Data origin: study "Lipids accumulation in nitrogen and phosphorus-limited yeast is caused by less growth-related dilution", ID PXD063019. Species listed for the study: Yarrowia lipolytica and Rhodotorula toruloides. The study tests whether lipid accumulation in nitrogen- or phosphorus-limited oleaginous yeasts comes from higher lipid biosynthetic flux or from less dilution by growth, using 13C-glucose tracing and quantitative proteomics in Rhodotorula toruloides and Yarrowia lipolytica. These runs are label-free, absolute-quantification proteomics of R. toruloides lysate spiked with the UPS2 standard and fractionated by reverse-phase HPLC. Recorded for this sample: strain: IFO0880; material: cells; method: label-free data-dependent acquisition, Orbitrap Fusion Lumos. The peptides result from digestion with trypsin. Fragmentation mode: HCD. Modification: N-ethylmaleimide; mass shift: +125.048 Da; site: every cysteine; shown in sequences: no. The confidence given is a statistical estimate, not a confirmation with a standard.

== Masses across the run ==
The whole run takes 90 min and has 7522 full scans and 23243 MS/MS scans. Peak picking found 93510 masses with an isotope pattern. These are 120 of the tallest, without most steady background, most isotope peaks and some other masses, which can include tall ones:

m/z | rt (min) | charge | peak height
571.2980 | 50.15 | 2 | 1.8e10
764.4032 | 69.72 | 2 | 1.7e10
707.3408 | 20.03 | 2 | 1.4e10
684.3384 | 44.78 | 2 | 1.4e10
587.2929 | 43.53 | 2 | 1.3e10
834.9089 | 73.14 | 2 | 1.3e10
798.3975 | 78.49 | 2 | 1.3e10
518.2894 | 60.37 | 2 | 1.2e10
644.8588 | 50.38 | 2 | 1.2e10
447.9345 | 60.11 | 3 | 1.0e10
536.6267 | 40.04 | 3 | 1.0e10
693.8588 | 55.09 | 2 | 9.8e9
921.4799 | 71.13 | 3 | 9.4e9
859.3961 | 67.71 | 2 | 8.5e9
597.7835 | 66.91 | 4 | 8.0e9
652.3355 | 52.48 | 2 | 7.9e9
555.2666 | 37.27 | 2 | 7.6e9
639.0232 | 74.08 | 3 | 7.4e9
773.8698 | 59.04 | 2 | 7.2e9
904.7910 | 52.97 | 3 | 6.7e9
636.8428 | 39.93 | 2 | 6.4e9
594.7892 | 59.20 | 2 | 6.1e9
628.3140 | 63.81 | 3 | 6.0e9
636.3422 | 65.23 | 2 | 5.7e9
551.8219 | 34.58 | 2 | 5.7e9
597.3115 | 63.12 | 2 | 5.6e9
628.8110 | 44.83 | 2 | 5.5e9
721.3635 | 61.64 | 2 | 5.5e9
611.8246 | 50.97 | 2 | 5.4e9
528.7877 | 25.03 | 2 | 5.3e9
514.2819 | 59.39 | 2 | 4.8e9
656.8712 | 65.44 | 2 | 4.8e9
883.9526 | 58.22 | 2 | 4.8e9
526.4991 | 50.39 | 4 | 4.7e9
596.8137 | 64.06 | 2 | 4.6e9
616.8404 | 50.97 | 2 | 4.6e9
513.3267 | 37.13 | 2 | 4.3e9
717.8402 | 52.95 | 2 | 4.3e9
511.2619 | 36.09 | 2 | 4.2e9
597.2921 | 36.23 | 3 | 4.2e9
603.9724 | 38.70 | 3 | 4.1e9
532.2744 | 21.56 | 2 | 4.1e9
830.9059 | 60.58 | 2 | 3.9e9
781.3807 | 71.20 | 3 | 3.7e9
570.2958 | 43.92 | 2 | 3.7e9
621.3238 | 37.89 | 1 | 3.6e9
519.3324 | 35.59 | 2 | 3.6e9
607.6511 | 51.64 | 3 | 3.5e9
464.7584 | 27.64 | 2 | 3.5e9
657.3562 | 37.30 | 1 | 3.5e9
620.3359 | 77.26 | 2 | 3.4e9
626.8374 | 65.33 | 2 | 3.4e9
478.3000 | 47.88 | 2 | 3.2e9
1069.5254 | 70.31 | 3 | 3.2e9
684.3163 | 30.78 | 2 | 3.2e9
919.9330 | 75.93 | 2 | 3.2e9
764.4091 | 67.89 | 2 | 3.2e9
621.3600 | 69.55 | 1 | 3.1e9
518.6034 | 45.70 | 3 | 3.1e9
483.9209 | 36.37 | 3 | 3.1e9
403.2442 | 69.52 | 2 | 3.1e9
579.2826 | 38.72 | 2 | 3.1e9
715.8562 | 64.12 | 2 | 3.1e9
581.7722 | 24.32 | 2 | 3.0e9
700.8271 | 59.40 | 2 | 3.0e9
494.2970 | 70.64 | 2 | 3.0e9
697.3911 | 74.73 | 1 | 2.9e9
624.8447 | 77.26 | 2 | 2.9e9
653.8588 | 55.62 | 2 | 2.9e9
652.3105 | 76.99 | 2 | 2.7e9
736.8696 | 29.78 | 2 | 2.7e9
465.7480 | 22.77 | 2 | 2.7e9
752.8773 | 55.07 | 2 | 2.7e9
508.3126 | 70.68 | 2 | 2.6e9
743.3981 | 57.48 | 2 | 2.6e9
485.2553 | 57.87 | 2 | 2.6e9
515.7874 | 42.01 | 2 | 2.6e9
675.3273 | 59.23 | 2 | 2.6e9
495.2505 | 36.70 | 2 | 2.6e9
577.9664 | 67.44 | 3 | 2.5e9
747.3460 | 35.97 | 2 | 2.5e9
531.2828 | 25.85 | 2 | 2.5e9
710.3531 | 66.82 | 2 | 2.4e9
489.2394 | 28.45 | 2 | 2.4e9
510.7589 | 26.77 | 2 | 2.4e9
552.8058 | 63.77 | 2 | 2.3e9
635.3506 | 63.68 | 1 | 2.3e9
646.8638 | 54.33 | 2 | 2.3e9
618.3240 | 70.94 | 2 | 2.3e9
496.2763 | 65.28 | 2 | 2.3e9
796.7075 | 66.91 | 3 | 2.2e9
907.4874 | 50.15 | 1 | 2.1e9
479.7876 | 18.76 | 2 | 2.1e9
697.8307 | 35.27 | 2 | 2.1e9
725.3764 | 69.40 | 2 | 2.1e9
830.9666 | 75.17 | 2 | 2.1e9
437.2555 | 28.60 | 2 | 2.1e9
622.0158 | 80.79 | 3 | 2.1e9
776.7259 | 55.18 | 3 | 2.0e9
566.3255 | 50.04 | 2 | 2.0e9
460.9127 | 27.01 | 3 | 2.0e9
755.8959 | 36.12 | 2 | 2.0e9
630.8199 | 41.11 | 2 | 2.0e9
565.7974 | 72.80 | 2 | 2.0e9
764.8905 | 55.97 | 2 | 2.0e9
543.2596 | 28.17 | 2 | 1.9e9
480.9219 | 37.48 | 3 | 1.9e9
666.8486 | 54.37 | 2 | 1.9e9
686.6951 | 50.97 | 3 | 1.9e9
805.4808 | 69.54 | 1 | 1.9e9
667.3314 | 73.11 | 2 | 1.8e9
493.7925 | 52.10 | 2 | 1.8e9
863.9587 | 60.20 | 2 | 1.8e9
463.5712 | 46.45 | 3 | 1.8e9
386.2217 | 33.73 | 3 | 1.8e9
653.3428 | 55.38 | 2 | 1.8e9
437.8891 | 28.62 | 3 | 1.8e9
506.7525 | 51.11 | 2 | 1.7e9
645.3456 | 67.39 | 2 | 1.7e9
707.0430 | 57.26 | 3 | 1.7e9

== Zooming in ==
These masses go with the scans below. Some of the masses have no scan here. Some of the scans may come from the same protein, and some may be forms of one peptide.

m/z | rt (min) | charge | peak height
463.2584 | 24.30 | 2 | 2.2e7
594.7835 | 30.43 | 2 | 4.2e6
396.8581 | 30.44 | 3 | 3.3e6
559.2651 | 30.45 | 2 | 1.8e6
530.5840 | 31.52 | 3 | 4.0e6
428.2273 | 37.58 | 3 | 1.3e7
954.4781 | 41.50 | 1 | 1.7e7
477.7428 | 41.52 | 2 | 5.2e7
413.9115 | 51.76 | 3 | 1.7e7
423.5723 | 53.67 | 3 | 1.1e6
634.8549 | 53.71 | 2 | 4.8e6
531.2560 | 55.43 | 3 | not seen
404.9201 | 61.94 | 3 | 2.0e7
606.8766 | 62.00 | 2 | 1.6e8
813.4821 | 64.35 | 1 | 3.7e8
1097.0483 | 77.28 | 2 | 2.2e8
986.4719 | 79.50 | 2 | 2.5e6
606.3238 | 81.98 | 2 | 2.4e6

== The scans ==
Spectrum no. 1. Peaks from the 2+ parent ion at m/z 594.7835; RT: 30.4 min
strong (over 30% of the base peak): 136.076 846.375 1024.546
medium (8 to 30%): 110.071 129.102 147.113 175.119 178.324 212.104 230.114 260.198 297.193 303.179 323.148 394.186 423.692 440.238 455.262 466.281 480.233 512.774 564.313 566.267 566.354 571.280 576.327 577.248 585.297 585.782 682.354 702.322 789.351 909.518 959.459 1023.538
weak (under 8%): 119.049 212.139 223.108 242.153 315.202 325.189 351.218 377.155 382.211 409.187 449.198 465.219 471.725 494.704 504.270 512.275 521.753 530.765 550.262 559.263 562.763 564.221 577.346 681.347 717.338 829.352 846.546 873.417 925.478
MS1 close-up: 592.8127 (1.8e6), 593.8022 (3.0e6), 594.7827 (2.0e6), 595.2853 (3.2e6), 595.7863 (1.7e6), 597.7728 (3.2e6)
Fragment matches: {"y1": 175.119, "y2": 303.179, "y3": 440.238, "y4": 571.280, "y5": 702.322, "y6": 789.351, "y7": 846.375, "y7 2+": 423.692, "y8": 959.459, "y8 2+": 480.233, "y10 2+": 559.263, "b3": 230.114, "y7-NH3": 829.352, "y8-NH3 2+": 471.725, "y9-H2O 2+": 521.753, "y10-H2O 2+": 550.262, "b3-H2O": 212.104, "b4-H2O": 325.189, "b5-H2O": 382.211, "precursor-H2O 2+": 585.782, "imm(H)": 110.071}
Sequence: AGTLGSMMHQR (secure)

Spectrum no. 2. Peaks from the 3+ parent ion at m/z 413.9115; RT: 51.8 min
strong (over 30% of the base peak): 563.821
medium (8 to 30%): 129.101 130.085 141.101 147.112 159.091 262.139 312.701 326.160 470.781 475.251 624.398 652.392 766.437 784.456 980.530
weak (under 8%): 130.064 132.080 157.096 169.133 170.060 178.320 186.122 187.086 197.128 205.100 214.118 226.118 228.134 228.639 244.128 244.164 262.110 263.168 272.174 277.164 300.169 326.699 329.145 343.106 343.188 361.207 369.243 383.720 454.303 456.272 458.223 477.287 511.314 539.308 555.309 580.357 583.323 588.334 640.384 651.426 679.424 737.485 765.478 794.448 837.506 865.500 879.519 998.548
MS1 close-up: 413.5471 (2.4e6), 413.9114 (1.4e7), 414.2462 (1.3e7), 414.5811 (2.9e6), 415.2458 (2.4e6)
Fragment matches: {"y1": 147.112, "y2": 262.139, "y3": 361.207, "y4": 475.251, "y5": 588.334, "y7": 784.456, "y8 2+": 470.781, "y9 2+": 563.821, "b2": 300.169, "b3": 456.272, "b3 2+": 228.639, "b4 2+": 277.164, "b5": 652.392, "b5 2+": 326.699, "b6": 765.478, "b7": 879.519, "y1-H2O": 129.101, "y1-NH3": 130.085, "y2-H2O": 244.128, "y4-NH3": 458.223, "y9-NH3 2+": 555.309, "a2": 272.174, "a5": 624.398, "a6": 737.485, "int PV-CO": 169.133, "int NV-CO": 186.122, "int PV": 197.128, "int NV": 214.118, "int IN": 228.134, "int NVD": 329.145, "int WR": 343.188, "int WRPV": 539.308, "imm(W)": 159.091}
Sequence: LWRPVINVDK (secure)

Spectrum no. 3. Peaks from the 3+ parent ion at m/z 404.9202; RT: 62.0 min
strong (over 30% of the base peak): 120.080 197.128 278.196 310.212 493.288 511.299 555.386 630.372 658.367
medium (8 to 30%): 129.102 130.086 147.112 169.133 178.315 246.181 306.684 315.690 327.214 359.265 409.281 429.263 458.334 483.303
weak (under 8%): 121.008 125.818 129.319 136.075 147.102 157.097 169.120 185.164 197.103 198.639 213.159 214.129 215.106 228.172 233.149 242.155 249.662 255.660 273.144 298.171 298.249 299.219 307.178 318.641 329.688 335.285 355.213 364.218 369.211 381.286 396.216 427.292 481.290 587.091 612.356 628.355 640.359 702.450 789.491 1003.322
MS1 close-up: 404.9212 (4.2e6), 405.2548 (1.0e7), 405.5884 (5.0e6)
Fragment matches: {"y1": 147.112, "y2": 246.181, "y3": 359.265, "y4": 458.334, "y5": 555.386, "y5 2+": 278.196, "y6": 702.450, "y7": 789.491, "b2": 214.129, "b3": 327.214, "b5": 511.299, "b6": 658.367, "b6 2+": 329.688, "y1-H2O": 129.102, "y1-NH3": 130.086, "y2-H2O": 228.172, "b2-NH3": 197.103, "b5-H2O": 493.288, "b6-H2O": 640.359, "b7-H2O 2+": 369.211, "a3": 299.219, "a5": 483.303, "a6": 630.372, "int PV-CO": 169.133, "int VI-CO": 185.164, "int PV": 197.128, "int VI": 213.159, "int PVI": 310.212, "int PVIV": 409.281, "imm(F)": 120.080}
Sequence: GRLPSFPVIVK (secure)

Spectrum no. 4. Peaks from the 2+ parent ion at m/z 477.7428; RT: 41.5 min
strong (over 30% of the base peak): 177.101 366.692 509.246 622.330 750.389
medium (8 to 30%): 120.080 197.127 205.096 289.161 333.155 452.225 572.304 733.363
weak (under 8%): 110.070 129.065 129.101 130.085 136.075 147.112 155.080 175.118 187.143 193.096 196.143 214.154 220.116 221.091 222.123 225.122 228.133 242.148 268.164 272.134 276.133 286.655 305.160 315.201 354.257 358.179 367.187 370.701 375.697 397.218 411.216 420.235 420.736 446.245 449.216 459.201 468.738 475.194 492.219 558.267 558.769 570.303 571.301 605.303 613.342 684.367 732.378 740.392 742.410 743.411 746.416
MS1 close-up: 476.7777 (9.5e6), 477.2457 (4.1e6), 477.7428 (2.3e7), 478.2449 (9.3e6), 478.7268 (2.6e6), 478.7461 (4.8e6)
Fragment matches: {"y1": 175.118, "y2": 289.161, "y3": 452.225, "y4": 509.246, "y5": 622.330, "y6": 750.389, "y6 2+": 375.697, "b2": 205.096, "b3": 333.155, "y2-NH3": 272.134, "y4-NH3": 492.219, "y5-NH3": 605.303, "y6-NH3": 733.363, "y6-NH3 2+": 367.187, "a2": 177.101, "a3": 305.160, "precursor-H2O 2+": 468.738, "int GY-CO": 193.096, "int QI-CO": 214.154, "int GY": 221.091, "int QI": 242.148, "int FQ": 276.133, "imm(F)": 120.080, "imm(Y)": 136.075}
Sequence: GFQIGYNR (secure)

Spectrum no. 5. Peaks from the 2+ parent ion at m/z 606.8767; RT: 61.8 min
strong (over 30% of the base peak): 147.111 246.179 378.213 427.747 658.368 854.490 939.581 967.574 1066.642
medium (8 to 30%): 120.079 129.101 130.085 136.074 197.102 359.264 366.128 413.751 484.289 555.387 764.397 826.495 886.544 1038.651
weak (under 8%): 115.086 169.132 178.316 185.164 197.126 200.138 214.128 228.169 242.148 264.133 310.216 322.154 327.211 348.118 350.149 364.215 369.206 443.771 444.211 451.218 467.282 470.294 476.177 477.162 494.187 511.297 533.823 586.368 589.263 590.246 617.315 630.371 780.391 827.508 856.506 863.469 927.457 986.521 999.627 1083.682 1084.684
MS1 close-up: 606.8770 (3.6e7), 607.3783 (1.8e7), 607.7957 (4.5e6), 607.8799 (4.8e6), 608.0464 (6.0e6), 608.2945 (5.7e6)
The same neutral mass as scan 3, in a different charge state and at about the same time. The peaks in common include that scan's b2, b3, b5, b6, y1, y2, y3 and y5.
Fragment matches: {"y1": 147.111, "y2": 246.179, "y3": 359.264, "y5": 555.387, "y8": 886.544, "y8 2+": 443.771, "y9": 999.627, "b2": 214.128, "b3": 327.211, "b5": 511.297, "b6": 658.368, "b7 2+": 378.213, "b8": 854.490, "b8 2+": 427.747, "b9": 967.574, "b9 2+": 484.289, "b10": 1066.642, "b10 2+": 533.823, "y1-H2O": 129.101, "y1-NH3": 130.085, "y2-H2O": 228.169, "b2-NH3": 197.102, "b7-H2O 2+": 369.206, "a6": 630.371, "a8": 826.495, "a9": 939.581, "a10": 1038.651, "int PV-CO": 169.132, "int PV": 197.126, "imm(F)": 120.079}
Sequence: GRLPSFPVIVK (secure)

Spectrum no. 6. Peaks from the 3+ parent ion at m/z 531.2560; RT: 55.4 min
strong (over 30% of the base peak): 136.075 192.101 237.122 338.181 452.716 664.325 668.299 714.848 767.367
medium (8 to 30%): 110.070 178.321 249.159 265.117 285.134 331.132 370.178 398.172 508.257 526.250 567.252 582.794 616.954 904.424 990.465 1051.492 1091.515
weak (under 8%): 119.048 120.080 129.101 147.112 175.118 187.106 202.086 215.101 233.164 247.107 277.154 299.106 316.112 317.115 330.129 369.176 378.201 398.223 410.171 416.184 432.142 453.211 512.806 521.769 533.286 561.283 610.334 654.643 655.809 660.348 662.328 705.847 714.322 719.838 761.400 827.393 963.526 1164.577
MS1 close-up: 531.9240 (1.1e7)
Fragment matches: {"y1": 175.118, "y2": 338.181, "y3": 453.211, "y4": 567.252, "y5": 668.299, "y6": 767.367, "y7": 904.424, "y7 2+": 452.716, "y8": 1051.492, "y8 2+": 526.250, "y9": 1164.577, "y9 2+": 582.794, "y10 2+": 664.325, "y11 2+": 714.848, "b2": 265.117, "y10-NH3 2+": 655.809, "y11-H2O 2+": 705.847, "b2-H2O": 247.107, "b3-H2O": 410.171, "a2": 237.122, "int YL-CO": 249.159, "int YL": 277.154, "int FH": 285.134, "int TYL": 378.201, "int YLFH": 561.283, "imm(H)": 110.070, "imm(F)": 120.080, "imm(Y)": 136.075}
Sequence: YTYLFHVTNDYR (secure)

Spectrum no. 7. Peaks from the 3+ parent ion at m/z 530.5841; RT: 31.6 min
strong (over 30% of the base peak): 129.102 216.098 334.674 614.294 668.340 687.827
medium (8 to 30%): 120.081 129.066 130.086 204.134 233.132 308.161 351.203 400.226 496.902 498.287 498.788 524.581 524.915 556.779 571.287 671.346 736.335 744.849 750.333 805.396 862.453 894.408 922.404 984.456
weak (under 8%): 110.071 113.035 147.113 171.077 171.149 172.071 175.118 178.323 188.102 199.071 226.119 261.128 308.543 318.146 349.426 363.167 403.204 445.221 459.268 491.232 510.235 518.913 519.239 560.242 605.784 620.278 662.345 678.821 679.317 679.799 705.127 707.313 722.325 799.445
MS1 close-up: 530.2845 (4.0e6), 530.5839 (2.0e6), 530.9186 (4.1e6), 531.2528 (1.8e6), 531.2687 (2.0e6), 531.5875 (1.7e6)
Fragment matches: nothing assigned
Sequence: unassigned

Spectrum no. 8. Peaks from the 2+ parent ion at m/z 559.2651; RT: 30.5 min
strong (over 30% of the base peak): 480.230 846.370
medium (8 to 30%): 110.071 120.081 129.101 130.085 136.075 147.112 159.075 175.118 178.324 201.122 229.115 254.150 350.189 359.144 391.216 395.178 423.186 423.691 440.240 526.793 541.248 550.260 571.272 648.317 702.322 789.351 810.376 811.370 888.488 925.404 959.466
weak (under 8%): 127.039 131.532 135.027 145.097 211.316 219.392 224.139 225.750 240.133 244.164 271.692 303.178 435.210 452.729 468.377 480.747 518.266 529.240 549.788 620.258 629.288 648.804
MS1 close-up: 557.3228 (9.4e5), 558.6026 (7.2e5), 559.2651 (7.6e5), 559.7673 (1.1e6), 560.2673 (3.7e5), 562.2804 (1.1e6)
Against scan 1, this peptide measures about 71.04 Da lighter. The two peak together, so the shorter may have broken off the longer in the ion source. Shared peaks include that scan's y3, y4, y5, y6, y7, y7 2+, y8 and y8 2+. Moved by the same mass: that scan's b3 to 159.075 (b2 here).
Fragment matches: {"y1": 175.118, "y2": 303.178, "y3": 440.240, "y4": 571.272, "y5": 702.322, "y6": 789.351, "y6 2+": 395.178, "y7": 846.370, "y7 2+": 423.691, "y8": 959.466, "y8 2+": 480.230, "b2": 159.075, "b3-H2O": 254.150, "b6-H2O": 529.240, "b9-H2O": 925.404, "a3": 244.164, "precursor-H2O 2+": 550.260, "imm(H)": 110.071}
Sequence: GTLGSMMHQR (secure)

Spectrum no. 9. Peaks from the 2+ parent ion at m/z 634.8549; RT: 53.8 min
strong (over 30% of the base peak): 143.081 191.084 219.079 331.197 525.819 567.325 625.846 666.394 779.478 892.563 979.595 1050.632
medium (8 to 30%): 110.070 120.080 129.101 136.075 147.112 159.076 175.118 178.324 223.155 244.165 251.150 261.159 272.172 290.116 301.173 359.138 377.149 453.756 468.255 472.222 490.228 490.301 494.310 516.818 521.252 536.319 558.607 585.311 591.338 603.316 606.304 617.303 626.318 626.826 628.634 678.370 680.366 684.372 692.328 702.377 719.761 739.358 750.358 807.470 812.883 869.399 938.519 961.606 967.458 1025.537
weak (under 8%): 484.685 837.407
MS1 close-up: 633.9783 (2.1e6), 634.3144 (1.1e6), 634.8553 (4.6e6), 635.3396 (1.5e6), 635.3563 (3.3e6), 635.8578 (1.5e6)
Fragment matches: {"y1": 147.112, "y2": 244.165, "y3": 331.197, "y4": 468.255, "y5": 567.325, "y6": 666.394, "y7": 779.478, "y8": 892.563, "y9": 979.595, "y9 2+": 490.301, "y10": 1050.632, "y10 2+": 525.819, "y11 2+": 591.338, "b2": 219.079, "b3": 290.116, "b4": 377.149, "b5": 490.228, "b6": 603.316, "b7": 702.377, "b9": 938.519, "b10": 1025.537, "y1-H2O": 129.101, "y10-H2O 2+": 516.818, "b4-H2O": 359.138, "b5-H2O": 472.222, "b6-H2O": 585.311, "b7-H2O": 684.372, "a2": 191.084, "precursor-H2O 2+": 625.846, "int AS": 159.076, "imm(H)": 110.070}
Sequence: SMASLLVVHSPK (secure)

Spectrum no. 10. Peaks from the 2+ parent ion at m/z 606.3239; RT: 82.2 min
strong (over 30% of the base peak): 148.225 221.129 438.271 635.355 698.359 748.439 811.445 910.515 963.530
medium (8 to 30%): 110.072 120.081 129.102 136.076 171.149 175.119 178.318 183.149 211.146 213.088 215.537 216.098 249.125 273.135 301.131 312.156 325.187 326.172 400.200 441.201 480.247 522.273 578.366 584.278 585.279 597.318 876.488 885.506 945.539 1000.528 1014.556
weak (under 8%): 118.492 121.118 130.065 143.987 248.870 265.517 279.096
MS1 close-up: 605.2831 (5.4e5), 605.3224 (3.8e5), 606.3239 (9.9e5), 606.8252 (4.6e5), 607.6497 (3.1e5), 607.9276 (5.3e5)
Fragment matches: {"y1": 175.119, "y4": 522.273, "y5": 635.355, "y6": 748.439, "y8": 963.530, "b2": 249.125, "a2": 221.129, "precursor-H2O 2+": 597.318, "imm(F)": 120.081}
Sequence: TFSQLLAEFR (probable)

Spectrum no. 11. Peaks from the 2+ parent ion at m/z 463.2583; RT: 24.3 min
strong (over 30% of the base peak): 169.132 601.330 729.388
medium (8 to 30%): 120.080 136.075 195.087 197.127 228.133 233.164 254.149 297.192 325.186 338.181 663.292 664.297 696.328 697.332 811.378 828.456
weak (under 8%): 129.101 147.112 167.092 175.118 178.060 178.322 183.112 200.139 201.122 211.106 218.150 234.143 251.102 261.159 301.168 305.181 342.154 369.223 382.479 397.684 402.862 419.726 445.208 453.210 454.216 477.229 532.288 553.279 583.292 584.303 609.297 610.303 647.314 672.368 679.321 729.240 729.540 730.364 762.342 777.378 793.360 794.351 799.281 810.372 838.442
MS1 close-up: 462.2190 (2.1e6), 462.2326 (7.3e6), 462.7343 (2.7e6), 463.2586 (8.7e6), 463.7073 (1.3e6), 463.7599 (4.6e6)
Fragment matches: {"y1": 175.118, "y5": 601.330, "y5 2+": 301.168, "y6": 672.368, "y7": 729.388, "y8": 828.456, "b2": 197.127, "b3": 254.149, "b4": 325.186, "y5-NH3": 584.303, "a2": 169.132, "a4": 297.192, "int VT-H2O": 183.112, "int VT": 201.122, "int VGA": 228.133}
Sequence: PVGAPVTER (secure)

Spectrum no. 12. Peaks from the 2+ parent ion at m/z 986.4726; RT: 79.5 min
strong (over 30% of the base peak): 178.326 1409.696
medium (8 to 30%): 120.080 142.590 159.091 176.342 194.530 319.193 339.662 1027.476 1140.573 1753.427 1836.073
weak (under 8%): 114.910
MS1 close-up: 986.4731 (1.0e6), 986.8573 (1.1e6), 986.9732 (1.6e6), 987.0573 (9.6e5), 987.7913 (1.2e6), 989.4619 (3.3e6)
Fragment matches: {"y8": 1027.476, "y9": 1140.573, "y12": 1409.696, "imm(F)": 120.080, "imm(W)": 159.091}
Sequence: AENTFPTALAWQAPACR (uncertain)

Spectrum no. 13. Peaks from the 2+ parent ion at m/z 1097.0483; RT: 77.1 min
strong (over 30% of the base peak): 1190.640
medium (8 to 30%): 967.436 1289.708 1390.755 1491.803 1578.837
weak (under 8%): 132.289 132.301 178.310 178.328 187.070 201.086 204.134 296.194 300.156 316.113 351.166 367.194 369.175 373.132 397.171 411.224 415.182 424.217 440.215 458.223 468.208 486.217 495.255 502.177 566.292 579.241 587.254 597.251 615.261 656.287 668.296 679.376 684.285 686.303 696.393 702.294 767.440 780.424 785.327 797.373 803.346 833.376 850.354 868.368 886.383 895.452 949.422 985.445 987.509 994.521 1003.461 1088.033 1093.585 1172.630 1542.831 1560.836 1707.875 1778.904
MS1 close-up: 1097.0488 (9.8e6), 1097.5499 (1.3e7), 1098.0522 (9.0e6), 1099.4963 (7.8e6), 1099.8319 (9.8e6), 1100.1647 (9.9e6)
Fragment matches: {"y2": 204.134, "y3": 367.194, "y4": 424.217, "y5": 495.255, "y6": 566.292, "y7": 679.376, "y8": 780.424, "y9": 895.452, "y10": 994.521, "y11": 1093.585, "y12": 1190.640, "y13": 1289.708, "y14": 1390.755, "y15": 1491.803, "y16": 1578.837, "y17": 1707.875, "y18": 1778.904, "b2": 187.070, "b3": 300.156, "b4": 415.182, "b5": 486.217, "b6": 615.261, "b7": 702.294, "b8": 803.346, "b10": 1003.461, "y12-H2O": 1172.630, "y16-H2O": 1560.836, "b4-H2O": 397.171, "b5-H2O": 468.208, "b6-H2O": 597.251, "b7-H2O": 684.285, "b8-H2O": 785.327, "b9-H2O": 886.383, "b10-H2O": 985.445, "a5": 458.223, "precursor-H2O 2+": 1088.033, "int AE": 201.086, "int VPV": 296.194, "int N(deam)AE": 316.113, "int PVVD": 411.224}
Sequence: EGLN(deam)AESTTVPVVDTLAAGYGK (secure)

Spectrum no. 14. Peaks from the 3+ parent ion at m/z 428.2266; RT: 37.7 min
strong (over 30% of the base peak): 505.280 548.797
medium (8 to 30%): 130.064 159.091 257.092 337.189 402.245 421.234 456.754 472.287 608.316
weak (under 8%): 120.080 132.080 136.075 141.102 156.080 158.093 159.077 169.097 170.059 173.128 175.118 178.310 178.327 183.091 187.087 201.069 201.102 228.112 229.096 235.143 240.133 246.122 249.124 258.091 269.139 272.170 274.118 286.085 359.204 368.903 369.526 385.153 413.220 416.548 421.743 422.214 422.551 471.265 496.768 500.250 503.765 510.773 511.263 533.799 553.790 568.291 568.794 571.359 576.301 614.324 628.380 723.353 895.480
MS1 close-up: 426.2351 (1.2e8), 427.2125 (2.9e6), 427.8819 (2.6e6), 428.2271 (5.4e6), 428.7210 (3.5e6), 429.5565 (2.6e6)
Fragment matches: {"y1": 175.118, "y4": 402.245, "y6": 614.324, "y8 2+": 421.234, "y9 2+": 456.754, "y10 2+": 505.280, "y10 3+": 337.189, "y11 2+": 548.797, "b2": 274.118, "y1-NH3": 158.093, "y5-NH3": 500.250, "y9-NH3": 895.480, "y10-NH3 2+": 496.768, "a2": 246.122, "precursor-NH3 3+": 422.551, "int PA-CO": 141.102, "int PA": 169.097, "int PAA": 240.133, "int PAARPD": 608.316, "imm(W)": 159.091}
Sequence: WSPAARPDLGGR (secure)

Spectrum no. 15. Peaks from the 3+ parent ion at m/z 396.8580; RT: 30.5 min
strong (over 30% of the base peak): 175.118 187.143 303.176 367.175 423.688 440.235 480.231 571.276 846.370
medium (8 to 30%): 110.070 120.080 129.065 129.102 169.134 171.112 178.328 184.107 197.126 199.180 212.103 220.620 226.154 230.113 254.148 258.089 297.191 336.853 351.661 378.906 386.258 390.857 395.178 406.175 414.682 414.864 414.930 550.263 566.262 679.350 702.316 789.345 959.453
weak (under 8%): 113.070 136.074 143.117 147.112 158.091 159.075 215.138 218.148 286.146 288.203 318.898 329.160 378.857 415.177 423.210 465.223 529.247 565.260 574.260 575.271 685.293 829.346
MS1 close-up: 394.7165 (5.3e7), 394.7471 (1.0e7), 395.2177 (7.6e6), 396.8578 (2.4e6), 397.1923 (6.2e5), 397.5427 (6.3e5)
The same neutral mass as scan 1, at another charge and at about the same time. The peaks in common include scan 1's y3, y4, y5, y6, y7, y7 2+, y8 and y8 2+.
Fragment matches: {"y1": 175.118, "y2": 303.176, "y3": 440.235, "y3 2+": 220.620, "y4": 571.276, "y5": 702.316, "y5 2+": 351.661, "y6": 789.345, "y6 2+": 395.178, "y7": 846.370, "y7 2+": 423.688, "y8": 959.453, "y8 2+": 480.231, "b2": 129.065, "b3": 230.113, "y1-NH3": 158.091, "y3-NH3": 423.210, "y5-NH3": 685.293, "y7-NH3": 829.346, "y7-H2O 2+": 414.682, "y7-NH3 2+": 415.177, "y10-H2O 2+": 550.263, "b3-H2O": 212.103, "precursor-H2O 3+": 390.857, "int LG-CO": 143.117, "int GT": 159.075, "int LG": 171.112, "int TL-CO": 187.143, "int TL-H2O": 197.126, "int TL": 215.138, "imm(H)": 110.070}
Sequence: AGTLGSMMHQR (secure)

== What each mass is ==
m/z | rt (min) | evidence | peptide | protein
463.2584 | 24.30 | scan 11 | PVGAPVTER | DNA polymerase epsilon catalytic subunit (A0A0K3CL53)
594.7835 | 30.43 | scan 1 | AGTLGSMMHQR | DNA polymerase epsilon catalytic subunit (A0A0K3CL53)
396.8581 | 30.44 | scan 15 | AGTLGSMMHQR | DNA polymerase epsilon catalytic subunit (A0A0K3CL53)
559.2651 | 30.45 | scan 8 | GTLGSMMHQR | DNA polymerase epsilon catalytic subunit (A0A0K3CL53)
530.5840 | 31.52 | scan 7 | unassigned | -
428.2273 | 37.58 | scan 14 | WSPAARPDLGGR | DNA polymerase epsilon catalytic subunit (A0A0K3CL53)
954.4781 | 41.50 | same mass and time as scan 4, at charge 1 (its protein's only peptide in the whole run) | GFQIGYNR | Macrofage activating glycoprotein (A0A2S9ZWV8) (rests on one peptide)
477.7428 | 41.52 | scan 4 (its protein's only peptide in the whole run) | GFQIGYNR | Macrofage activating glycoprotein (A0A2S9ZWV8) (rests on one peptide)
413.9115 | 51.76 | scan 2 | LWRPVINVDK | Large subunit ribosomal protein L27Ae (A0A511KA12)
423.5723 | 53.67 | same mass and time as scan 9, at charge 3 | SMASLLVVHSPK | DNA polymerase epsilon catalytic subunit (A0A0K3CL53)
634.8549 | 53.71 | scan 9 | SMASLLVVHSPK | DNA polymerase epsilon catalytic subunit (A0A0K3CL53)
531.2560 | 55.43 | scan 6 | YTYLFHVTNDYR | DNA polymerase epsilon catalytic subunit (A0A0K3CL53)
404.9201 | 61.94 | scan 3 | GRLPSFPVIVK | Large subunit ribosomal protein L27Ae (A0A511KA12)
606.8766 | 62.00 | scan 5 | GRLPSFPVIVK | Large subunit ribosomal protein L27Ae (A0A511KA12)
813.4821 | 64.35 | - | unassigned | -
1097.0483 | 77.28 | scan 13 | EGLN(deam)AESTTVPVVDTLAAGYGK | Large subunit ribosomal protein L27Ae (A0A511KA12)
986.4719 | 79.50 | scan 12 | AENTFPTALAWQAPACR (uncertain) | DNA polymerase epsilon catalytic subunit (A0A0K3CL53), if the peptide is right
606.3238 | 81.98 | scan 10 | TFSQLLAEFR | DNA polymerase epsilon catalytic subunit (A0A0K3CL53)

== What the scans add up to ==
- Scans 1, 6, 8, 9, 10, 11, 14 and 15: 7 peptides of DNA polymerase epsilon catalytic subunit (FGENESH: predicted gene_10.120, A0A0K3CL53). These scans cover residues 1120-1128, 1297-1307, 1480-1491, 1586-1597, 1694-1705 and 1850-1859 of its 2246 residues. Scan 12 may belong here too.
- Scans 2, 3, 5 and 13: 3 peptides of Large subunit ribosomal protein L27Ae (Rt10032_c03g1240, A0A511KA12). These scans cover residues 162-171, 182-203 and 208-218 of its 241 residues.